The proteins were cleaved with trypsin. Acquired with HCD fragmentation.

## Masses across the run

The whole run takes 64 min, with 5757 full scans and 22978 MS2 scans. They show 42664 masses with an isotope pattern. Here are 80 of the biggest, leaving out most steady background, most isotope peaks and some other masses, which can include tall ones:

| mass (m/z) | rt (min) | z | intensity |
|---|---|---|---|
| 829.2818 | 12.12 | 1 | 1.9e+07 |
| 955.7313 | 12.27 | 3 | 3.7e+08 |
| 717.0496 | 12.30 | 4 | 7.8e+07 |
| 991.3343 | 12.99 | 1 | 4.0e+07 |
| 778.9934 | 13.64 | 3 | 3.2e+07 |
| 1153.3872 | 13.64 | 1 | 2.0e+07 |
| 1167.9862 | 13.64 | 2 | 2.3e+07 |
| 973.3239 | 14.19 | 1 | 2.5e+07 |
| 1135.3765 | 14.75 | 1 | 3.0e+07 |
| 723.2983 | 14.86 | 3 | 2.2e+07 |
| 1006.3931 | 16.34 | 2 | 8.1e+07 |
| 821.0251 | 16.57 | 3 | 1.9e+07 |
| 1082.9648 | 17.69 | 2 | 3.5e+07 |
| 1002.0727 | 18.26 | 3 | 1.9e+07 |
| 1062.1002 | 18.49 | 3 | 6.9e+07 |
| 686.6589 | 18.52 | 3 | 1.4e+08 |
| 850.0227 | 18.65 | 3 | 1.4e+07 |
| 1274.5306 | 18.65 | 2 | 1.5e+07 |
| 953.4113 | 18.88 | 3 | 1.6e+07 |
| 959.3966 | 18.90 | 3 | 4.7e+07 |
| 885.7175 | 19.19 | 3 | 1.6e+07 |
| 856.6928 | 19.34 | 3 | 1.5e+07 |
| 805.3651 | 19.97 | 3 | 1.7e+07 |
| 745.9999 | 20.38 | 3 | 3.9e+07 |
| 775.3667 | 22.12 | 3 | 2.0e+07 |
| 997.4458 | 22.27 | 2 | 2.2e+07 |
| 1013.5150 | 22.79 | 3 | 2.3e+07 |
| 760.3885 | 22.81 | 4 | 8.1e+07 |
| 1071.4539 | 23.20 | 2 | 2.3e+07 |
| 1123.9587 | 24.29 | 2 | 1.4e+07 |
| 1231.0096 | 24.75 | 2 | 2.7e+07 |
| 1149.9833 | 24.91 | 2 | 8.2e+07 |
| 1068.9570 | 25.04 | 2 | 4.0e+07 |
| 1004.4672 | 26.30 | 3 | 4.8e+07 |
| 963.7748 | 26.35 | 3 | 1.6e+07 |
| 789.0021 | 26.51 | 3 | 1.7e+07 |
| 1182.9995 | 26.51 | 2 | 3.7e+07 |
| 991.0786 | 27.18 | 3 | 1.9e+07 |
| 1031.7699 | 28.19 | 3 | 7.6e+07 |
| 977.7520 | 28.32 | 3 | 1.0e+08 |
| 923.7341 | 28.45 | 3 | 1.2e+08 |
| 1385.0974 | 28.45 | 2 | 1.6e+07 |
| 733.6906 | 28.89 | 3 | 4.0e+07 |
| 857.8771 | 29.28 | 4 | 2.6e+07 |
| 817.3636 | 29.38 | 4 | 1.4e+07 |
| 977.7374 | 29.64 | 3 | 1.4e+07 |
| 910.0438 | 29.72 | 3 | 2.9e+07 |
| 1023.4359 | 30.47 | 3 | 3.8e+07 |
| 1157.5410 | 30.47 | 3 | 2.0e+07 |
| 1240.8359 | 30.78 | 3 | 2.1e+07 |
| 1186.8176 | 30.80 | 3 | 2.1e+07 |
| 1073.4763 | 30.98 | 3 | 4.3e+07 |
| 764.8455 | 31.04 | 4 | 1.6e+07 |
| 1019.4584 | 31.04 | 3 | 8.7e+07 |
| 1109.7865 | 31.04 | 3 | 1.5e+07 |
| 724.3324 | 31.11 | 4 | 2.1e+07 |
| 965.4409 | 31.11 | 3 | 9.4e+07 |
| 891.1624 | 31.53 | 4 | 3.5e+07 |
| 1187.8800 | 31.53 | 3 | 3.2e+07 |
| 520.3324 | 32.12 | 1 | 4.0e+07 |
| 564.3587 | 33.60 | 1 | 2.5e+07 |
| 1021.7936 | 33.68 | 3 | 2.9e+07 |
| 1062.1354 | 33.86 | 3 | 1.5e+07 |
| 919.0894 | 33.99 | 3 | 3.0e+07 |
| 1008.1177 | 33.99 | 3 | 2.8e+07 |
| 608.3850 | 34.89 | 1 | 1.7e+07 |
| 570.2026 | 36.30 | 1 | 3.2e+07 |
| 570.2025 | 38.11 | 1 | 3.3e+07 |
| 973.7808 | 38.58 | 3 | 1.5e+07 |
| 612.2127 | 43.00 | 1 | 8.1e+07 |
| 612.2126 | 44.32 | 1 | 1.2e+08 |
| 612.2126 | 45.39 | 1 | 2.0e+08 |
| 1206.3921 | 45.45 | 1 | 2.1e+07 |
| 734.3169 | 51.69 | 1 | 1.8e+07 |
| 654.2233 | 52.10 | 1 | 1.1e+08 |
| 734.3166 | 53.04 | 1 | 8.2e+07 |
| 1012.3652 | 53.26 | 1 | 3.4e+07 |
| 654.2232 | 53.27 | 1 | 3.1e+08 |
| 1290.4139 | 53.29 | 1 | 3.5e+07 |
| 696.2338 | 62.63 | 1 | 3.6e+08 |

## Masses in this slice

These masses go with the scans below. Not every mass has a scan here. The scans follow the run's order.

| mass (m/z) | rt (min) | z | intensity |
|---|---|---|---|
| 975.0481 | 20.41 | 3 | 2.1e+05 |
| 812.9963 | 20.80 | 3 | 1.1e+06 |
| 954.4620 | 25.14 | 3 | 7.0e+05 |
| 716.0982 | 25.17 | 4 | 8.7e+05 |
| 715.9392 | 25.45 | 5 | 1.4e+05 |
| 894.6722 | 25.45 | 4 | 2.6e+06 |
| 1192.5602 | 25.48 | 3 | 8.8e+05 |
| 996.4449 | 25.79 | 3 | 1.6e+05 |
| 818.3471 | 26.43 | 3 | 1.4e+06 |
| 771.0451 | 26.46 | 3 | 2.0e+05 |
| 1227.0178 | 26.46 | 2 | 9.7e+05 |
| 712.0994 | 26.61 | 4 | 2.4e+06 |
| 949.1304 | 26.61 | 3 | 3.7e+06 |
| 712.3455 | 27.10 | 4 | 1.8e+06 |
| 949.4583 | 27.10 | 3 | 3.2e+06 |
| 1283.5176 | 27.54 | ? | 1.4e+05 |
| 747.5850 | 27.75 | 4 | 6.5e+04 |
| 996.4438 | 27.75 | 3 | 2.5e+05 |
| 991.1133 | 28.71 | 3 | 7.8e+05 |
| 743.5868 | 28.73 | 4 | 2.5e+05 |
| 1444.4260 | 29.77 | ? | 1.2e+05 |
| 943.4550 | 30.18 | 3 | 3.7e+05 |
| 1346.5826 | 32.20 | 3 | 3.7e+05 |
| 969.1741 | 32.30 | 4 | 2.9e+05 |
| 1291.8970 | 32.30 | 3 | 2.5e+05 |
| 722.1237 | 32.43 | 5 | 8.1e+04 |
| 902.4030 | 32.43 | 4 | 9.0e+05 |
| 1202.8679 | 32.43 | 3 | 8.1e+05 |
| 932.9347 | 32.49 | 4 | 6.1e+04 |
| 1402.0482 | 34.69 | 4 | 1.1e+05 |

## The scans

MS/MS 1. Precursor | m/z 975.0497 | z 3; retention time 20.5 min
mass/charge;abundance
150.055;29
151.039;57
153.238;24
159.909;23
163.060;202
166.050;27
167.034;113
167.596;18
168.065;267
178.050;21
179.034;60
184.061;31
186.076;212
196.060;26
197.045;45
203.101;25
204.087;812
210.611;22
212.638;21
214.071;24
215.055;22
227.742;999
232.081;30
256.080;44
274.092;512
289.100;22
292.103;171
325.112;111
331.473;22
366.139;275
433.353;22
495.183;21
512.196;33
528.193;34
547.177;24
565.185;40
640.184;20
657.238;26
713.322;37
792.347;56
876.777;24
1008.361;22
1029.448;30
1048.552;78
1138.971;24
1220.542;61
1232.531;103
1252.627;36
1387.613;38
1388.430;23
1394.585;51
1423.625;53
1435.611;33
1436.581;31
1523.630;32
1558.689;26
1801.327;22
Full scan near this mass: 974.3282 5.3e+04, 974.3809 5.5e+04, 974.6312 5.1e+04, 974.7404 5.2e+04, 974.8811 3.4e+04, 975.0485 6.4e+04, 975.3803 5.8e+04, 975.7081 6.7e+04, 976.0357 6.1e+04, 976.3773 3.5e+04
Fragment assignments: 495.183 (y3 +C(+57.02)C(+57.02)R), 792.347 (y6 +PLS), 565.185 (y4-NH3), 168.065 (HexNAc-2H2O), 186.076 (HexNAc-H2O), 204.087 (HexNAc), 366.139 (HexHexNAc), 528.193 (Hex2HexNAc), 1220.542 (Y0), 1423.625 (Y1)
Top candidate: NQSVPLSC(+57.02)C(+57.02)R, glycosylated (about 1703 Da of glycan, composition uncertain)
Estimated confidence: 90%

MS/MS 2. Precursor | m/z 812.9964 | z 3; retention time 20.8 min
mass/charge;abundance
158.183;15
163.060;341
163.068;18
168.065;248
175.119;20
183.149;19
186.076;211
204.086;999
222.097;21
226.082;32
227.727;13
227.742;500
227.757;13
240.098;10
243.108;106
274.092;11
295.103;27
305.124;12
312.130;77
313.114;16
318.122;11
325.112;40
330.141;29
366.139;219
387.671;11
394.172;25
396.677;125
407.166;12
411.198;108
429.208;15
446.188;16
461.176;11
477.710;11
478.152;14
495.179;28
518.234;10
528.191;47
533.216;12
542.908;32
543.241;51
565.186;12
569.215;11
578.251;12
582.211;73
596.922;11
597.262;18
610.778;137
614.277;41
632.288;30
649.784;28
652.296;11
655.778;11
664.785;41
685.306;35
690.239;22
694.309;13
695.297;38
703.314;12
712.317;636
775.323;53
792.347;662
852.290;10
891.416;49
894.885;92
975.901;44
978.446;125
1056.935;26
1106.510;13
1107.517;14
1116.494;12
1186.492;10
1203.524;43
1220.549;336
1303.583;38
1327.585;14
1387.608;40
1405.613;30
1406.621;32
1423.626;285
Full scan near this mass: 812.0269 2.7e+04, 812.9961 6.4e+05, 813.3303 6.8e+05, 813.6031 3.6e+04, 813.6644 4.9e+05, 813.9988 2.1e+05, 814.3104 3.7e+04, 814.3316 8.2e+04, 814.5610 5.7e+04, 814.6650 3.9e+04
Fragment assignments: 175.119 (y1 +R), 495.179 (y3 +C(+57.02)C(+57.02)), 582.211 (y4 +S), 695.297 (y5 +L), 792.347 (y6 +P), 396.677 (y6^2), 891.416 (y7 +V), 978.446 (y8 +S), 1106.510 (y9 +Q), 243.108 (b2 +NQ), 330.141 (b3 +S), 429.208 (b4 +V), 318.122 (y2-NH3), 478.152 (y3-NH3), 565.186 (y4-NH3), 775.323 (y6-NH3), 387.671 (y6-H2O^2), 226.082 (b2-NH3), 312.130 (b3-H2O), 313.114 (b3-NH3), 411.198 (b4-H2O), 168.065 (HexNAc-2H2O), 186.076 (HexNAc-H2O), 204.086 (HexNAc), 366.139 (HexHexNAc), 528.191 (Hex2HexNAc), 542.908 (Y2^3), 596.922 (Y3^3), 610.778 (Y0^2), 712.317 (Y1^2), 894.885 (Y3^2), 975.901 (Y4^2), 1056.935 (Y5^2), 1220.549 (Y0), 1423.626 (Y1), 543.241 (Y2^3 13C), 1107.517 (y9 13C)
Top candidate: N(+1216.42)QSVPLSC(+57.02)C(+57.02)R
Estimated confidence: 90%

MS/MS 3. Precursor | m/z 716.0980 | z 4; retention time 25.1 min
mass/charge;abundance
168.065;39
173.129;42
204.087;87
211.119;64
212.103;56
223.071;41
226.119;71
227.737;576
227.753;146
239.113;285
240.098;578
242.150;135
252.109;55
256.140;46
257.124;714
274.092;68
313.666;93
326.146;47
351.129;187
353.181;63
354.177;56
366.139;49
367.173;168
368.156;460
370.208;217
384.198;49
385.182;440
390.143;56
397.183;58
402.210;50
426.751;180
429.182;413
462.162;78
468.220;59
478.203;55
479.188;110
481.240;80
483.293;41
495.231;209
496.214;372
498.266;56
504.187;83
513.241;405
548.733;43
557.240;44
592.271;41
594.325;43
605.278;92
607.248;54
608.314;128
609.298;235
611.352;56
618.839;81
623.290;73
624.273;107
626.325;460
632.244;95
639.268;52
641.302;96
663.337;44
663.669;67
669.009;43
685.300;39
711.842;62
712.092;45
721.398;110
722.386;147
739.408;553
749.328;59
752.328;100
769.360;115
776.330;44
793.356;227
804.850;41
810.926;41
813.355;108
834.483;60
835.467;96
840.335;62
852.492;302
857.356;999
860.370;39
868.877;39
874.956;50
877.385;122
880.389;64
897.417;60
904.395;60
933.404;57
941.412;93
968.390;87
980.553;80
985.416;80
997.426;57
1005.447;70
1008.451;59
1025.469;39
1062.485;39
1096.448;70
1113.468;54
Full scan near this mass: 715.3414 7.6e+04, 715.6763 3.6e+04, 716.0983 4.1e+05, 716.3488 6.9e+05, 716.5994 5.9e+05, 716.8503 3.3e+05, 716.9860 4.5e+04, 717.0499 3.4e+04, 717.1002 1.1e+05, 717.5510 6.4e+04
Fragment assignments: 390.143 (y3 +HM(+15.99)S), 504.187 (y4 +N), 632.244 (y5 +Q), 857.356 (y7 +PQ), 429.182 (y7^2), 985.416 (y8 +Q), 1113.468 (y9 +Q), 557.240 (y9^2), 685.300 (y11^2 +QQ), 749.328 (y12^2 +Q), 813.355 (y13^2 +Q), 877.385 (y14^2 +Q), 941.412 (y15^2 +Q), 1005.447 (y16^2 +Q), 257.124 (b2 +QQ), 385.182 (b3 +Q), 513.241 (b4 +Q), 626.325 (b5 +L), 739.408 (b6 +L), 852.492 (b7 +I), 980.553 (b8 +Q), 326.146 (y3-CH4SO), 793.356 (y7-CH4SO), 840.335 (y7-NH3), 397.183 (y7-CH4SO^2), 968.390 (y8-NH3), 1096.448 (y9-NH3), 548.733 (y9-NH3^2), 804.850 (y13-NH3^2), 868.877 (y14-NH3^2), 239.113 (b2-H2O), 240.098 (b2-NH3), 367.173 (b3-H2O), 368.156 (b3-NH3), 495.231 (b4-H2O), 496.214 (b4-NH3), 608.314 (b5-H2O), 609.298 (b5-NH3), 721.398 (b6-H2O), 722.386 (b6-NH3), 834.483 (b7-H2O), 835.467 (b7-NH3), 711.842 (p-NH3^4), 226.119 (QP internal), 242.150 (QL internal), 252.109 (NH internal), 354.177 (QQP internal), 370.208 (QQL internal), 468.220 (PQQN internal), 483.293 (QQLL internal), 498.266 (QQQL internal), 605.278 (PQQNH internal), 712.092 (p-NH3^4 13C)
Top candidate: QQQQLLIQQQQQQQQQPQQNHM(+15.99)S
Estimated confidence: 99%

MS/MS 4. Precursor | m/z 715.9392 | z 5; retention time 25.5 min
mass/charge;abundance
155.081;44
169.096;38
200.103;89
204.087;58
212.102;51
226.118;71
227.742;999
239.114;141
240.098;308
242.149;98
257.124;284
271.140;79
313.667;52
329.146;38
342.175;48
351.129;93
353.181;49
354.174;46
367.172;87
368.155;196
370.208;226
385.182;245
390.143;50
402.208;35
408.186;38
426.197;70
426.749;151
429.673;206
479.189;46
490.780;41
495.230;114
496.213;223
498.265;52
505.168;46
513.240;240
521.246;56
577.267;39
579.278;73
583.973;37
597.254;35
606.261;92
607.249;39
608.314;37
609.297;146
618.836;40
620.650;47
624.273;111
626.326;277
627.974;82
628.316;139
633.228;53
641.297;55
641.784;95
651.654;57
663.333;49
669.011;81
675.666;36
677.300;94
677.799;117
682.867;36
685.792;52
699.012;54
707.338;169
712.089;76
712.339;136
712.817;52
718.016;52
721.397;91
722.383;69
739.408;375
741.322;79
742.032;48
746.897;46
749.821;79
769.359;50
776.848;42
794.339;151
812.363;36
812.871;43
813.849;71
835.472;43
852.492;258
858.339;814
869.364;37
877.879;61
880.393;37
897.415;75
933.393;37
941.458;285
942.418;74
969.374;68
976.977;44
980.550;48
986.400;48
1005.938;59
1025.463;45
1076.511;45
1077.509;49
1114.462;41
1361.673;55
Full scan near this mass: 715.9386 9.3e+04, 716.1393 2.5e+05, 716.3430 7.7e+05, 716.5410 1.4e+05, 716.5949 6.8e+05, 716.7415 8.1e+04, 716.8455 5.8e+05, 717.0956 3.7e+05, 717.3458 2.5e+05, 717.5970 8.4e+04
Fragment assignments: 579.278 (y5), 354.174 (y6^2 +Q), 1361.673 (y14), 941.458 (y19^2), 627.974 (y19^3), 976.977 (y20^2 +A), 651.654 (y20^3), 699.012 (y22^3 +AA), 1076.511 (y23^2 +G), 718.016 (y23^3), 329.146 (b4), 426.197 (b5 +P), 707.338 (b8 +PPS), 408.186 (b5-H2O), 712.339 (p-H2O^5)
Top candidate: SSGPPPPSGSSGSEAAAGAAAPASQHPATGTGAVQTEAMK
Estimated confidence: 90%
Likely also present: QQQQLLIQQQQQQQQQPQQNHM(+15.99)S, 4+, precursor 716.10. Ions: 257.124 (b2), 385.182 (b3), 390.143 (y3), 513.240 (b4), 626.326 (b5), 739.408 (b6), 852.492 (b7), 980.550 (b8)

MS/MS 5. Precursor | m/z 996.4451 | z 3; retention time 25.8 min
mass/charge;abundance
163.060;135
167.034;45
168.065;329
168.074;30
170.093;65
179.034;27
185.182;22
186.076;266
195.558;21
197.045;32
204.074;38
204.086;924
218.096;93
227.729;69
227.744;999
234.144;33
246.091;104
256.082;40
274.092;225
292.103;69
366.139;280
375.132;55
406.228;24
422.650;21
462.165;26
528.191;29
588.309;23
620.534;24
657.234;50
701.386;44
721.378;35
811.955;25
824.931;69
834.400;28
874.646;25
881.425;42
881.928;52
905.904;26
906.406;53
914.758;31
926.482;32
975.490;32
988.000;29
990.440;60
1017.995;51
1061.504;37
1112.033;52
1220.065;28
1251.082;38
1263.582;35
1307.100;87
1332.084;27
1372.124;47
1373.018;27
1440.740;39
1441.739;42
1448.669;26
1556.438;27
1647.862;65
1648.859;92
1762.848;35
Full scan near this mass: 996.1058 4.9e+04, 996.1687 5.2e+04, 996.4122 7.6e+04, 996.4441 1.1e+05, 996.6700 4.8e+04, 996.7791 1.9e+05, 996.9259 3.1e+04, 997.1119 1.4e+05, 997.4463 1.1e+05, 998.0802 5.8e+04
Fragment assignments: 234.144 (y2 +SK), 406.228 (y4 +TA), 1440.740 (y14), 881.425 (y17^2 +SSM(+15.99)), 1017.995 (y20^2 +SSV), 1061.504 (y21^2 +S), 1112.033 (y22^2 +T), 1220.065 (y24^2 +SE), 1263.582 (y25^2 +S), 1307.100 (y26^2 +S), 246.091 (b2 +NM), 375.132 (b3 +E), 462.165 (b4 +S), 218.096 (a2), 990.440 (p-H2O^3), 881.928 (y17^2 13C), 1441.739 (y14 13C)
Top candidate: NMESSSETSSSVSSM(+15.99)PHSSSIANLQTASK
Estimated confidence: 90%

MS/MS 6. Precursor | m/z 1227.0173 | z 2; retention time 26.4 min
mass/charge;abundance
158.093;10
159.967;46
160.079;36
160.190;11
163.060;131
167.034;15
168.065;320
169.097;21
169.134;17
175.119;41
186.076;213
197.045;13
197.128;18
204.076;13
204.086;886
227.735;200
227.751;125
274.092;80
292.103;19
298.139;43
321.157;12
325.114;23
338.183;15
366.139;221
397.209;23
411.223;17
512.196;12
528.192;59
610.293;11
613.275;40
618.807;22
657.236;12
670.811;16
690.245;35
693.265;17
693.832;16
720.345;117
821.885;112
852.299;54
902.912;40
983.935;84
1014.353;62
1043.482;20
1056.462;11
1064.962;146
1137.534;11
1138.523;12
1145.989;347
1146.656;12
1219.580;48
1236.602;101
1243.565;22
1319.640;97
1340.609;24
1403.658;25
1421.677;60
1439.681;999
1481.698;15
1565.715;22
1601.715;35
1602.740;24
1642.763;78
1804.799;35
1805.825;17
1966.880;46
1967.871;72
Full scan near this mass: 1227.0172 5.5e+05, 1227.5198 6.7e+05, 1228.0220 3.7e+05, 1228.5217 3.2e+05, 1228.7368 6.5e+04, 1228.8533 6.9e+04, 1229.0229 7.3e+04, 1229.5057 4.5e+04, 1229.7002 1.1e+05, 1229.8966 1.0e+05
Fragment assignments: 175.119 (y1 +R), 338.183 (y2 +Y), 613.275 (y5 +GSM), 1137.534 (y10), 197.128 (b2 +VP), 397.209 (b4 +AE), 158.093 (y1-NH3), 321.157 (y2-NH3), 298.139 (y5-H2O^2), 169.134 (a2), 168.065 (HexNAc-2H2O), 186.076 (HexNAc-H2O), 204.086 (HexNAc), 366.139 (HexHexNAc), 528.192 (Hex2HexNAc), 618.807 (Y0^2), 720.345 (Y1^2), 821.885 (Y2^2), 902.912 (Y3^2), 983.935 (Y4^2), 1064.962 (Y5^2), 1236.602 (Y0), 1439.681 (Y1), 1642.763 (Y2), 1966.880 (Y4), 169.097 (PA internal), 411.223 (PAEL internal), 1967.871 (Y4 13C)
Top candidate: VPAELNGSMYR, glycosylated (about 1216 Da of glycan, composition uncertain)
Estimated confidence: 90%

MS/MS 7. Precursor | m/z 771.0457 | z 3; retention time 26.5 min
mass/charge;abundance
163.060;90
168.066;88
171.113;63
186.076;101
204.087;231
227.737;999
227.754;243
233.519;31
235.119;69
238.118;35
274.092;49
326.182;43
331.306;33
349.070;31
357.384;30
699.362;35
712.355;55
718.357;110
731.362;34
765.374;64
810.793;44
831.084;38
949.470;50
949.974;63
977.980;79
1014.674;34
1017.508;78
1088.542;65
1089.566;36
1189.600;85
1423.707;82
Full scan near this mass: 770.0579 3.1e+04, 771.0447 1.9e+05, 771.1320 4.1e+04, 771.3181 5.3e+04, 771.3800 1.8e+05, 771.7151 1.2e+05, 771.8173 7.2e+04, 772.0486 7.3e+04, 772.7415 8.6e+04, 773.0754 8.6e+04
Fragment assignments: 1017.508 (y10), 1088.542 (y11 +A), 1189.600 (y12 +T), 1423.707 (y14 +PH), 712.355 (y14^2), 949.470 (y19^2), 977.980 (y20^2 +G), 718.357 (y22^3 +PT), 326.182 (y3-NH3), 238.118 (b3-H2O), 765.374 (p-NH3^3), 949.974 (y19^2 13C)
Top candidate: TGPTGGFQAAPHTAGPYSQAAPAR
Estimated confidence: 90%

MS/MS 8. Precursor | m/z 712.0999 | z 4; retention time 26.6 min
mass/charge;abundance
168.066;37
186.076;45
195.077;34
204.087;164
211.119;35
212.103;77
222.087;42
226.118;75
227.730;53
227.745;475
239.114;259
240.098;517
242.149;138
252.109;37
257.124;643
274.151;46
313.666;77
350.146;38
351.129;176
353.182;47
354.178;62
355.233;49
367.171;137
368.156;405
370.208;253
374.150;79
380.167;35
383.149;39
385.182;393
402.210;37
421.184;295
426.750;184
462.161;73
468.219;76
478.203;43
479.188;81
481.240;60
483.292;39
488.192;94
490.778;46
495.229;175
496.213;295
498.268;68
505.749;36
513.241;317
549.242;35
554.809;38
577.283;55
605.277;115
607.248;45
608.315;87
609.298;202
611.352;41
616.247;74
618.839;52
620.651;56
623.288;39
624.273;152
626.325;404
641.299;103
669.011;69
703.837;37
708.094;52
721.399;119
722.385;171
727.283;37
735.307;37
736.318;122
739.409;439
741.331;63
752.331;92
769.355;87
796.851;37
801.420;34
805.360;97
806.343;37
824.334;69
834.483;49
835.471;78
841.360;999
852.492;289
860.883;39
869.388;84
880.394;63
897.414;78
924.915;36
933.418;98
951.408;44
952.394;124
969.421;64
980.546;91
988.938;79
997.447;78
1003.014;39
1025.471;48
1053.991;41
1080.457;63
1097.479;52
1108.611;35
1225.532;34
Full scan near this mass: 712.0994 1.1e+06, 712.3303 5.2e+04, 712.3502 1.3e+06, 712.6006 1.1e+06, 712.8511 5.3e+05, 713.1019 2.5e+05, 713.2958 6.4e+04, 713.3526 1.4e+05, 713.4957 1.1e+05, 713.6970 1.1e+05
Against scan 3, the neutral mass is about 15.99 Da lighter. Recurring here: that scan's b2, b3, b4, b5, b6, b7 and b8. Moved by the same mass, divided by the ion's charge: that scan's y3 to 374.150, y4 to 488.192, y5 to 616.247, y7 to 841.360, y7^2 to 421.184.
Fragment assignments: 374.150 (y3 +HMS), 488.192 (y4 +N), 616.247 (y5 +Q), 841.360 (y7 +PQ), 421.184 (y7^2), 969.421 (y8 +Q), 1097.479 (y9 +Q), 549.242 (y9^2), 1225.532 (y10 +Q), 741.331 (y12^2 +QQ), 805.360 (y13^2 +Q), 869.388 (y14^2 +Q), 933.418 (y15^2 +Q), 997.447 (y16^2 +Q), 1053.991 (y17^2 +I), 257.124 (b2 +QQ), 385.182 (b3 +Q), 513.241 (b4 +Q), 626.325 (b5 +L), 739.409 (b6 +L), 852.492 (b7 +I), 980.546 (b8 +Q), 1108.611 (b9 +Q), 727.283 (y6-NH3), 824.334 (y7-NH3), 951.408 (y8-H2O), 952.394 (y8-NH3), 1080.457 (y9-NH3), 796.851 (y13-NH3^2), 860.883 (y14-NH3^2), 988.938 (y16-NH3^2), 239.114 (b2-H2O), 240.098 (b2-NH3), 367.171 (b3-H2O), 368.156 (b3-NH3), 495.229 (b4-H2O), 496.213 (b4-NH3), 608.315 (b5-H2O), 609.298 (b5-NH3), 721.399 (b6-H2O), 722.385 (b6-NH3), 834.483 (b7-H2O), 835.471 (b7-NH3), 226.118 (QP internal), 242.149 (QL internal), 252.109 (NH internal), 354.178 (QQP internal), 355.233 (QLL internal), 370.208 (QQL internal), 380.167 (QNH internal), 383.149 (NHM internal), 468.219 (PQQN internal), 483.292 (QQLL internal), 498.268 (QQQL internal), 605.277 (PQQNH internal), 736.318 (PQQNHM internal)
Top candidate: QQQQLLIQQQQQQQQQPQQNHMS
Estimated confidence: 99%

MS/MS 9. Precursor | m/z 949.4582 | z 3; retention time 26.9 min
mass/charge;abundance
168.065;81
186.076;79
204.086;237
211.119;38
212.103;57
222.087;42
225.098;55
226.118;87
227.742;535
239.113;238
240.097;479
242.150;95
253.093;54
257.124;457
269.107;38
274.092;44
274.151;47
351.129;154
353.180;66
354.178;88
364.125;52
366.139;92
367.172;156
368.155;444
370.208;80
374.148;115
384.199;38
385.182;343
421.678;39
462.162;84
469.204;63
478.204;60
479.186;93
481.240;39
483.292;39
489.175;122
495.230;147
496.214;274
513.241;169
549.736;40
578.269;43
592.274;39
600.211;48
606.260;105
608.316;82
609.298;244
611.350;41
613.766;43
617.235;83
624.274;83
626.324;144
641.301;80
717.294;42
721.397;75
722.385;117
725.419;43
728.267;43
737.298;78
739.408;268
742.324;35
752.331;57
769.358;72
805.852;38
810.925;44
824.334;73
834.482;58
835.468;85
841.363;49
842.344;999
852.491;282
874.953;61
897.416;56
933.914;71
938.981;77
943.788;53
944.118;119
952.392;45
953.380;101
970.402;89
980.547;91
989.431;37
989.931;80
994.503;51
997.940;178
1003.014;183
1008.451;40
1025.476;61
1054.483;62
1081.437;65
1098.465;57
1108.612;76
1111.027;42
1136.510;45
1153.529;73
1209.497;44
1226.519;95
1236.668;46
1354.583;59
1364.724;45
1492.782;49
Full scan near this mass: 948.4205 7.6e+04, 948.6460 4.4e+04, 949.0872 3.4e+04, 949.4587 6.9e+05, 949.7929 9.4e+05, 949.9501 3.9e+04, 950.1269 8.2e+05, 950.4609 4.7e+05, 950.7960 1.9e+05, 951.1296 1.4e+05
Compared with scan 8, this peptide measures about 0.98 Da heavier. Recurring here: scan 8's b3, b4, b5, b6, b7, b8, b9 and y3. Shifted by that mass, divided by the ion's charge: scan 8's y4 to 489.175, y5 to 617.235, y7 to 842.344, y7^2 to 421.678, y8 to 970.402.
Fragment assignments: 374.148 (y3 +HMS), 489.175 (y4 +N(+0.98)), 617.235 (y5 +Q), 842.344 (y7 +PQ), 421.678 (y7^2), 970.402 (y8 +Q), 1098.465 (y9 +Q), 549.736 (y9^2), 1226.519 (y10 +Q), 613.766 (y10^2), 1354.583 (y11 +Q), 805.852 (y13^2 +QQ), 933.914 (y15^2 +QQ), 997.940 (y16^2 +Q), 1054.483 (y17^2 +I), 1111.027 (y18^2 +L), 257.124 (b2 +QQ), 385.182 (b3 +Q), 513.241 (b4 +Q), 626.324 (b5 +L), 739.408 (b6 +L), 852.491 (b7 +I), 980.547 (b8 +Q), 1108.612 (b9 +Q), 1236.668 (b10 +Q), 1364.724 (b11 +Q), 1492.782 (b12 +Q), 600.211 (y5-NH3), 728.267 (y6-NH3), 824.334 (y7-H2O), 952.392 (y8-H2O), 953.380 (y8-NH3), 1081.437 (y9-NH3), 1209.497 (y10-NH3), 989.431 (y16-NH3^2), 239.113 (b2-H2O), 240.097 (b2-NH3), 367.172 (b3-H2O), 368.155 (b3-NH3), 495.230 (b4-H2O), 496.214 (b4-NH3), 608.316 (b5-H2O), 609.298 (b5-NH3), 721.397 (b6-H2O), 722.385 (b6-NH3), 834.482 (b7-H2O), 835.468 (b7-NH3), 943.788 (p-NH3^3), 225.098 (N(+0.98)H-CO internal), 226.118 (QP internal), 242.150 (QL internal), 253.093 (N(+0.98)H internal), 269.107 (HM internal), 354.178 (QQP internal), 370.208 (QQL internal), 469.204 (PQQN(+0.98) internal), 483.292 (QQLL internal), 606.260 (PQQN(+0.98)H internal), 737.298 (PQQN(+0.98)HM internal), 944.118 (p-NH3^3 13C), 989.931 (y16-NH3^2 13C)
Top candidate: QQQQLLIQQQQQQQQQPQQN(+0.98)HMS
Estimated confidence: 98%

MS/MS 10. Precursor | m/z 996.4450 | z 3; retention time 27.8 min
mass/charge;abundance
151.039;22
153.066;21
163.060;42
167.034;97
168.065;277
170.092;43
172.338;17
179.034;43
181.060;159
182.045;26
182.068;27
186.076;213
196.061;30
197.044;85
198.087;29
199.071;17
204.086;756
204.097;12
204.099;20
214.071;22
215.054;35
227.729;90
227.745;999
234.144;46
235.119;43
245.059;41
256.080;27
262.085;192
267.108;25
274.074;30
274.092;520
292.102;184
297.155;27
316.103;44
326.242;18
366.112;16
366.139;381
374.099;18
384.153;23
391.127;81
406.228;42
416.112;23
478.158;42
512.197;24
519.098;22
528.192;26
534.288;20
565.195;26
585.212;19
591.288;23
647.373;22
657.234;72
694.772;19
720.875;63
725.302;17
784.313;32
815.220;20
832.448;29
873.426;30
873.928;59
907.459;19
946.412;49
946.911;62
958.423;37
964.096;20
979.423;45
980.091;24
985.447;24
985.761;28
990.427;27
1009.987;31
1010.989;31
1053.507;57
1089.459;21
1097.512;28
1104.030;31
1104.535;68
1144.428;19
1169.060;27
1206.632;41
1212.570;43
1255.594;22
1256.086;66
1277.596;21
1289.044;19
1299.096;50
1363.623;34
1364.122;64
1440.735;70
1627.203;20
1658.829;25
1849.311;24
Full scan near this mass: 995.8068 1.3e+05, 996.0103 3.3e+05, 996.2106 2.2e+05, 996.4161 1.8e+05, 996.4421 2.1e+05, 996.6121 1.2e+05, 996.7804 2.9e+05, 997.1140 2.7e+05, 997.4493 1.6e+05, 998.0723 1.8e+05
The same precursor as scan 5, but 2 min later. A modification may sit on another residue here, which would move the fragments between the two sites. Shared peaks include scan 5's y2, y4 and y14.
Fragment assignments: 234.144 (y2 +SK), 406.228 (y4 +TA), 534.288 (y5 +Q), 647.373 (y6 +L), 832.448 (y8 +AN), 1206.632 (y12), 1440.735 (y14 +PH), 720.875 (y14^2), 1658.829 (y16 +SM), 873.426 (y17^2 +S), 1009.987 (y20^2 +SSV), 1053.507 (y21^2 +S), 1104.030 (y22^2 +T), 1255.594 (y25^2 +SSE), 1299.096 (y26^2 +S), 1363.623 (y27^2 +E), 958.423 (y28^3 +M(+15.99)), 262.085 (b2 +NM(+15.99)), 391.127 (b3 +E), 478.158 (b4 +S), 565.195 (b5 +S), 198.087 (b2-CH4SO), 245.059 (b2-NH3), 374.099 (b3-NH3), 990.427 (p-H2O^3), 873.928 (y17^2 13C), 1104.535 (y22^2 13C), 1256.086 (y25^2 13C), 1364.122 (y27^2 13C)
Top candidate: NM(+15.99)ESSSETSSSVSSMPHSSSIANLQTASK
Estimated confidence: 99%

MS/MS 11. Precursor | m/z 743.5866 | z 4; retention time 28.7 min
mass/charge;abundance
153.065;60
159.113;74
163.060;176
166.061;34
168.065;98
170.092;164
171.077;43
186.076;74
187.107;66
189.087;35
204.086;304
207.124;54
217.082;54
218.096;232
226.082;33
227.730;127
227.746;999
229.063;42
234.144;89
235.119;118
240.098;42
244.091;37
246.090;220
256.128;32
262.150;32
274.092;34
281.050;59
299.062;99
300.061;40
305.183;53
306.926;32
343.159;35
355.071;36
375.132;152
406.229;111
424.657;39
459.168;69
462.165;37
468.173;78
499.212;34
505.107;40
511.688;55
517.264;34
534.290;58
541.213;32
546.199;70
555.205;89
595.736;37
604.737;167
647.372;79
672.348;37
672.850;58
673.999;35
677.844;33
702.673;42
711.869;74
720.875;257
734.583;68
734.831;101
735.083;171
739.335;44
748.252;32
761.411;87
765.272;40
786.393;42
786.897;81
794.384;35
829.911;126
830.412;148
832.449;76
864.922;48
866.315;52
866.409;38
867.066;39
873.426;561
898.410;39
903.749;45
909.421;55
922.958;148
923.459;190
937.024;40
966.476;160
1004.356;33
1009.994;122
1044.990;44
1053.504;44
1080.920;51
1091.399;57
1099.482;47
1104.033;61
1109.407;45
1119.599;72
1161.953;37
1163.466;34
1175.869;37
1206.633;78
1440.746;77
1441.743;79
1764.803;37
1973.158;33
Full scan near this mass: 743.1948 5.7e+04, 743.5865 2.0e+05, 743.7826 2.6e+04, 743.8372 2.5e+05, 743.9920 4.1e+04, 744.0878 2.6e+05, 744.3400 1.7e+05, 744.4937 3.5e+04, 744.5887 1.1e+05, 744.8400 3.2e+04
Compared with scan 10, the neutral mass is about 16.00 Da lighter. Recurring here: scan 10's y8, y12, y14, y14^2, y17^2, y20^2, y21^2 and y22^2. Moved by the same mass: scan 10's b2 to 246.090, b3 to 375.132, b4 to 462.165.
Fragment assignments: 234.144 (y2 +SK), 305.183 (y3 +A), 406.229 (y4 +T), 534.290 (y5 +Q), 647.372 (y6 +L), 761.411 (y7 +N), 832.449 (y8 +A), 1119.599 (y11 +SSI), 1206.633 (y12 +S), 672.348 (y13^2 +H), 1440.746 (y14 +P), 720.875 (y14^2), 786.393 (y15^2 +M), 829.911 (y16^2 +S), 873.426 (y17^2 +S), 922.958 (y18^2 +V), 966.476 (y19^2 +S), 1009.994 (y20^2 +S), 1053.504 (y21^2 +S), 702.673 (y21^3), 1104.033 (y22^2 +T), 866.409 (y26^3), 909.421 (y27^3 +E), 246.090 (b2 +NM), 375.132 (b3 +E), 462.165 (b4 +S), 765.272 (b7 +SSE), 866.315 (b8 +T), 517.264 (y5-NH3), 711.869 (y14-H2O^2), 864.922 (y17-NH3^2), 1044.990 (y21-NH3^2), 229.063 (b2-NH3), 748.252 (b7-NH3), 1109.407 (b11-H2O), 218.096 (a2), 739.335 (p-NH3^4), 159.113 (SV-CO internal), 171.077 (TS-H2O internal), 187.107 (SV internal), 189.087 (TS internal), 207.124 (PH-CO internal), 217.082 (ES internal), 235.119 (PH internal), 672.850 (y13^2 13C), 830.412 (y16^2 13C), 923.459 (y18^2 13C), 1441.743 (y14 13C)
Top candidate: NMESSSETSSSVSSMPHSSSIANLQTASK
Estimated confidence: 99%

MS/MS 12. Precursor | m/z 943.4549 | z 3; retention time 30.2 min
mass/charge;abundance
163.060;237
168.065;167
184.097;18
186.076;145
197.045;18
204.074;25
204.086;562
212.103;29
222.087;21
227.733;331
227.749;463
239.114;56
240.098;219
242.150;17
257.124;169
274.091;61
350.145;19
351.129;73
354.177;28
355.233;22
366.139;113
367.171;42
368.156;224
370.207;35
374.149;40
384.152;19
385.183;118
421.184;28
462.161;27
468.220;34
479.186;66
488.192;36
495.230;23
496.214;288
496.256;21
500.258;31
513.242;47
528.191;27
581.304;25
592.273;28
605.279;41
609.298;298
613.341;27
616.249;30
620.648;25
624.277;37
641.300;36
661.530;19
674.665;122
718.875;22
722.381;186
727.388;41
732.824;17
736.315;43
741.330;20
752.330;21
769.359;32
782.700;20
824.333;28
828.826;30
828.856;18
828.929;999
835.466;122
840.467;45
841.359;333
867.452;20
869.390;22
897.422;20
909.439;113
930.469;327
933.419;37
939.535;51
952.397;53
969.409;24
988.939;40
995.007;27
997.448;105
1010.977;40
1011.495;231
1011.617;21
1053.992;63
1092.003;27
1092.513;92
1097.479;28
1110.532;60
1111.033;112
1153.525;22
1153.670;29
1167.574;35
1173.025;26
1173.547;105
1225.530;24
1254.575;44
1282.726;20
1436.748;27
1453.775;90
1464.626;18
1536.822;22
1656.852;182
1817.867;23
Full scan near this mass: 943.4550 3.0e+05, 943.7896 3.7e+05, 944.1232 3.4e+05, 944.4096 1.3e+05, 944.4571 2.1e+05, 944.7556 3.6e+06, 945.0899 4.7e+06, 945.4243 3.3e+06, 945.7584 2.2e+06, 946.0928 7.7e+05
Relative to scan 8, this peptide measures about 17.03 Da lighter. Recurring here: scan 8's y7^2, y9, y10, y12^2, y14^2, y15^2, y16^2 and y17^2. Shifted by that mass: scan 8's b2 to 240.098, b3 to 368.156, b4 to 496.214, b5 to 609.298, b6 to 722.381.
Fragment assignments: 374.149 (y3 +HMS), 488.192 (y4 +N), 616.249 (y5 +Q), 841.359 (y7 +PQ), 421.184 (y7^2), 1097.479 (y9 +QQ), 1225.530 (y10 +Q), 741.330 (y12^2 +QQ), 869.390 (y14^2 +QQ), 933.419 (y15^2 +Q), 997.448 (y16^2 +Q), 1053.992 (y17^2 +I), 1110.532 (y18^2 +L), 240.098 (b2 +(-17.03)-QQ), 368.156 (b3 +Q), 496.214 (b4 +Q), 609.298 (b5 +L), 722.381 (b6 +L), 835.466 (b7 +I), 824.333 (y7-NH3), 952.397 (y8-NH3), 1464.626 (y12-NH3), 988.939 (y16-NH3^2), 222.087 (b2-H2O), 350.145 (b3-H2O), 351.129 (b3-NH3), 479.186 (b4-NH3), 592.273 (b5-NH3), 212.103 (a2), 468.220 (a4), 581.304 (a5), 354.177 (QQP internal), 355.233 (QLL internal), 370.207 (QQL internal), 385.183 (QQQ internal), 513.242 (QQQQ internal), 605.279 (PQQNH internal), 736.315 (PQQNHM internal), 1111.033 (y18^2 13C)
Top candidate: (-17.03)-QQQQLLIQQQQQQQQQPQQNHMS
Estimated confidence: 99%

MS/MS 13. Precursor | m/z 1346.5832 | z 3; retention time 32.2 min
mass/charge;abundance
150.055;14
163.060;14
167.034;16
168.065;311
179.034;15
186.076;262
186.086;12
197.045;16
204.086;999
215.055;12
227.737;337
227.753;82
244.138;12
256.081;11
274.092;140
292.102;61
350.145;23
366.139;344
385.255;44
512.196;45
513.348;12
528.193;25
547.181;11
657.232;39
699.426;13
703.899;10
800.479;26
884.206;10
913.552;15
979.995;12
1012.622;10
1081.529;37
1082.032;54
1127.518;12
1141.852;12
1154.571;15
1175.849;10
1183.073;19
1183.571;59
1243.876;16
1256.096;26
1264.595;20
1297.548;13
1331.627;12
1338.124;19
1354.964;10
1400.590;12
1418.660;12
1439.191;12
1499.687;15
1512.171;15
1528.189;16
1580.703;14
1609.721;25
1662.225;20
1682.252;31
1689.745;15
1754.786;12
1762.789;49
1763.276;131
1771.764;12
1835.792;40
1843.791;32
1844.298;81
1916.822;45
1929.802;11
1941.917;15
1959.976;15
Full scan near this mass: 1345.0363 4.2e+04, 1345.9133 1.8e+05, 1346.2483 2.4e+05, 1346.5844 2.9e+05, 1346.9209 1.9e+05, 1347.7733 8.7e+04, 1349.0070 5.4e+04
Fragment assignments: 385.255 (y3 +PLR), 513.348 (y4 +K), 699.426 (y5 +W), 800.479 (y6 +T), 913.552 (y7 +I), 1012.622 (y8 +V), 168.065 (HexNAc-2H2O), 186.076 (HexNAc-H2O), 204.086 (HexNAc), 366.139 (HexHexNAc), 512.196 (HexHexNAcFuc), 528.193 (Hex2HexNAc), 979.995 (Y0^2), 1081.529 (Y1^2), 1154.571 (Y1+Fuc^2), 1183.073 (Y2^2), 1256.096 (Y2+Fuc^2), 1082.032 (Y1^2 13C)
Top candidate: GEGNETNNMVITWKPLR with an N-glycan of about 2077 Da, composition not settled, taking the precursor as the M+2 isotope peak
Estimated confidence: 90%

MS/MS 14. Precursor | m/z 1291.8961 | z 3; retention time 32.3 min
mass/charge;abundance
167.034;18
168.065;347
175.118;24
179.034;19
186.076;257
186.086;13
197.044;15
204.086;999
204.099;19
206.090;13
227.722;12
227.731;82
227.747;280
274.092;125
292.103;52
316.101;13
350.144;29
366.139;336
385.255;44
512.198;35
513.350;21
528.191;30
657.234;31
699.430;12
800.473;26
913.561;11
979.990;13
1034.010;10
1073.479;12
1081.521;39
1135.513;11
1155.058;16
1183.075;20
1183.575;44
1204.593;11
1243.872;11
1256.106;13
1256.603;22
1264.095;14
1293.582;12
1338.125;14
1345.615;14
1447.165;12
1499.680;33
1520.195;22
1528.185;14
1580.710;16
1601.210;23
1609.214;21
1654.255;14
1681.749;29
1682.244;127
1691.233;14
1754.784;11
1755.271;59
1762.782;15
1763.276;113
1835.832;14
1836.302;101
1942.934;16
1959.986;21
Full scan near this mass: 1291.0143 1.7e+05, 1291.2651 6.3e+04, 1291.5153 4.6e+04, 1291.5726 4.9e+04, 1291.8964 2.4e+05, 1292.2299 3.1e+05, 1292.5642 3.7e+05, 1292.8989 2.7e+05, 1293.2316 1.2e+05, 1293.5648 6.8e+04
Fragment assignments: 175.118 (y1 +R), 385.255 (y3 +PL), 513.350 (y4 +K), 699.430 (y5 +W), 800.473 (y6 +T), 913.561 (y7 +I), 168.065 (HexNAc-2H2O), 186.076 (HexNAc-H2O), 204.086 (HexNAc), 366.139 (HexHexNAc), 512.198 (HexHexNAcFuc), 528.191 (Hex2HexNAc), 979.990 (Y0^2), 1081.521 (Y1^2), 1183.075 (Y2^2), 1256.106 (Y2+Fuc^2), 1264.095 (Y3^2), 1183.575 (Y2^2 13C), 1256.603 (Y2+Fuc^2 13C)
Top candidate: GEGNETNNMVITWKPLR with an N-glycan of about 1915 Da, composition not settled
Estimated confidence: 90%

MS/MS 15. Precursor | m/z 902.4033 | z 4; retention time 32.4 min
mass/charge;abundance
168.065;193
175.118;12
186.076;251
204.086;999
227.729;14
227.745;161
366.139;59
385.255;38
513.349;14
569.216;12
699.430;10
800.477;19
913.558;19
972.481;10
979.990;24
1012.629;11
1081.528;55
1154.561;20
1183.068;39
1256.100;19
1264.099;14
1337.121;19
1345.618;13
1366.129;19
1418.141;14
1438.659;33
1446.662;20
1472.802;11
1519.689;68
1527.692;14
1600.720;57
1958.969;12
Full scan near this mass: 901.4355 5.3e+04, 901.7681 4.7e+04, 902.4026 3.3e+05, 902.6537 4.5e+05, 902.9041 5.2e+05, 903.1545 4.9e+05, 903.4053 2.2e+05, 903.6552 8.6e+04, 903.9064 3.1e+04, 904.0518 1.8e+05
Fragment assignments: 175.118 (y1 +R), 385.255 (y3 +PL), 513.349 (y4 +K), 699.430 (y5 +W), 800.477 (y6 +T), 913.558 (y7 +I), 1012.629 (y8 +V), 1472.802 (y12), 168.065 (HexNAc-2H2O), 186.076 (HexNAc-H2O), 204.086 (HexNAc), 366.139 (HexHexNAc), 979.990 (Y0^2), 1081.528 (Y1^2), 1154.561 (Y1+Fuc^2), 1183.068 (Y2^2), 1256.100 (Y2+Fuc^2), 1264.099 (Y3^2), 1958.969 (Y0)
Top candidate: GEGN(+1647.61)ETNNMVITWKPLR
Estimated confidence: 90%

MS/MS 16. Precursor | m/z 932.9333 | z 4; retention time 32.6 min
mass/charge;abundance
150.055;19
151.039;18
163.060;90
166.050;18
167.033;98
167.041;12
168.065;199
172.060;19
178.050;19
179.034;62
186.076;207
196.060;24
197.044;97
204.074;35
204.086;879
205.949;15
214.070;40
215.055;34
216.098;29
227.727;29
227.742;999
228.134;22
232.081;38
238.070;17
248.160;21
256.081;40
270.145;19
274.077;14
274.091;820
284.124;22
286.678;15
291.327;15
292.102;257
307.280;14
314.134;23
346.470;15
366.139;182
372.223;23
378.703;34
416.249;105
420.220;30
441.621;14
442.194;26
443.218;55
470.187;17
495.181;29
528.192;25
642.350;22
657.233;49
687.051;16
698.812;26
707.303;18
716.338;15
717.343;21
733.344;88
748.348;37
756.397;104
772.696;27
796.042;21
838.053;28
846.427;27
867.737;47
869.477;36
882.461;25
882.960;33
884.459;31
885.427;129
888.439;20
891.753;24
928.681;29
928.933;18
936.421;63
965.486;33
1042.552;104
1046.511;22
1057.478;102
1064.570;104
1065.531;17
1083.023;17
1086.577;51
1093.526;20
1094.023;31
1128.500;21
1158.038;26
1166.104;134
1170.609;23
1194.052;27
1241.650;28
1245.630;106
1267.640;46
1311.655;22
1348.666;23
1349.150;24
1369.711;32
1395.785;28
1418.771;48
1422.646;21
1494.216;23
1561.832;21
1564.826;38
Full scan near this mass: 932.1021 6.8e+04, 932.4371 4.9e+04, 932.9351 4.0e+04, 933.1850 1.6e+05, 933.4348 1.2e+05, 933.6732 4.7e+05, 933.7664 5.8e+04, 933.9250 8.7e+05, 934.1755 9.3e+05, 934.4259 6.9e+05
Fragment assignments: 248.160 (y2 +TK), 416.249 (y4 +PA), 717.343 (y7 +DAD), 885.427 (y9 +PA), 443.218 (y9^2), 1057.478 (y11 +GD), 314.134 (b3 +SPE), 442.194 (b4 +Q), 1093.526 (b23^2), 1158.038 (b24^2 +E), 1422.646 (b31^2), 698.812 (y16-H2O^2), 928.681 (p-NH3^4), 928.933 (p-NH3^4 13C), 1094.023 (b23^2 13C)
Top candidate: SPEQPAGSDTPSELVLSGHGPAAEASGAAGDPADADPATK
Estimated confidence: 90%

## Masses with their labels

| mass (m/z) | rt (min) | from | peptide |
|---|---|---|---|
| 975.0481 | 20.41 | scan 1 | NQSVPLSC(+57.02)C(+57.02)R, glycosylated (about 1703 Da of glycan, composition uncertain) |
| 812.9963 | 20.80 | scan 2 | N(+1216.42)QSVPLSC(+57.02)C(+57.02)R |
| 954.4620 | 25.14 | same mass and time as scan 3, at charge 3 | QQQQLLIQQQQQQQQQPQQNHM(+15.99)S |
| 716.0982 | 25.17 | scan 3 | QQQQLLIQQQQQQQQQPQQNHM(+15.99)S |
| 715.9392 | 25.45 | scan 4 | SSGPPPPSGSSGSEAAAGAAAPASQHPATGTGAVQTEAMK |
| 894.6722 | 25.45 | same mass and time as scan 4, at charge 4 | SSGPPPPSGSSGSEAAAGAAAPASQHPATGTGAVQTEAMK |
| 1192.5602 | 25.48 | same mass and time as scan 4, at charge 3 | SSGPPPPSGSSGSEAAAGAAAPASQHPATGTGAVQTEAMK |
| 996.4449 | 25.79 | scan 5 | NMESSSETSSSVSSM(+15.99)PHSSSIANLQTASK |
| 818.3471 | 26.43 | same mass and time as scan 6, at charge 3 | VPAELNGSMYR with an N-glycan of about 1216 Da, composition not settled |
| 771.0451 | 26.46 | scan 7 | TGPTGGFQAAPHTAGPYSQAAPAR |
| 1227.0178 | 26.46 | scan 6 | VPAELNGSMYR with an N-glycan of about 1216 Da, composition not settled |
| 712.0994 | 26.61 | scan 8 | QQQQLLIQQQQQQQQQPQQNHMS |
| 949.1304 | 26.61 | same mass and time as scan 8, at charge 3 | QQQQLLIQQQQQQQQQPQQNHMS |
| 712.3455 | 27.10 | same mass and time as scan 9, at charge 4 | QQQQLLIQQQQQQQQQPQQN(+0.98)HMS |
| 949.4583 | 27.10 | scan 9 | QQQQLLIQQQQQQQQQPQQN(+0.98)HMS |
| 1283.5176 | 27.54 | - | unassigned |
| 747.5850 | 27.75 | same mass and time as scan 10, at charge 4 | NM(+15.99)ESSSETSSSVSSMPHSSSIANLQTASK |
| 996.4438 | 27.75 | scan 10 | NM(+15.99)ESSSETSSSVSSMPHSSSIANLQTASK |
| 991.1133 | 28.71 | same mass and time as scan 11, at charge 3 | NMESSSETSSSVSSMPHSSSIANLQTASK |
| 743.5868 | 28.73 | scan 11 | NMESSSETSSSVSSMPHSSSIANLQTASK |
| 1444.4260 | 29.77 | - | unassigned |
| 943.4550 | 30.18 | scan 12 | (-17.03)-QQQQLLIQQQQQQQQQPQQNHMS |
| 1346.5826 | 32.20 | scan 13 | GEGNETNNMVITWKPLR carrying about 2077 Da of N-glycan of unsettled composition, taking the precursor as the M+2 isotope peak |
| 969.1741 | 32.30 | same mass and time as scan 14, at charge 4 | GEGNETNNMVITWKPLR carrying about 1915 Da of N-glycan of unsettled composition |
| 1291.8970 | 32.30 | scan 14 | GEGNETNNMVITWKPLR with an N-glycan of about 1915 Da, composition not settled |
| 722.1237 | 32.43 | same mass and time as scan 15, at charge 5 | GEGN(+1647.61)ETNNMVITWKPLR |
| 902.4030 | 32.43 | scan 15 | GEGN(+1647.61)ETNNMVITWKPLR |
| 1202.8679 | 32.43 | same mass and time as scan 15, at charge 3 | GEGN(+1647.61)ETNNMVITWKPLR |
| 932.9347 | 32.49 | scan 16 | SPEQPAGSDTPSELVLSGHGPAAEASGAAGDPADADPATK |
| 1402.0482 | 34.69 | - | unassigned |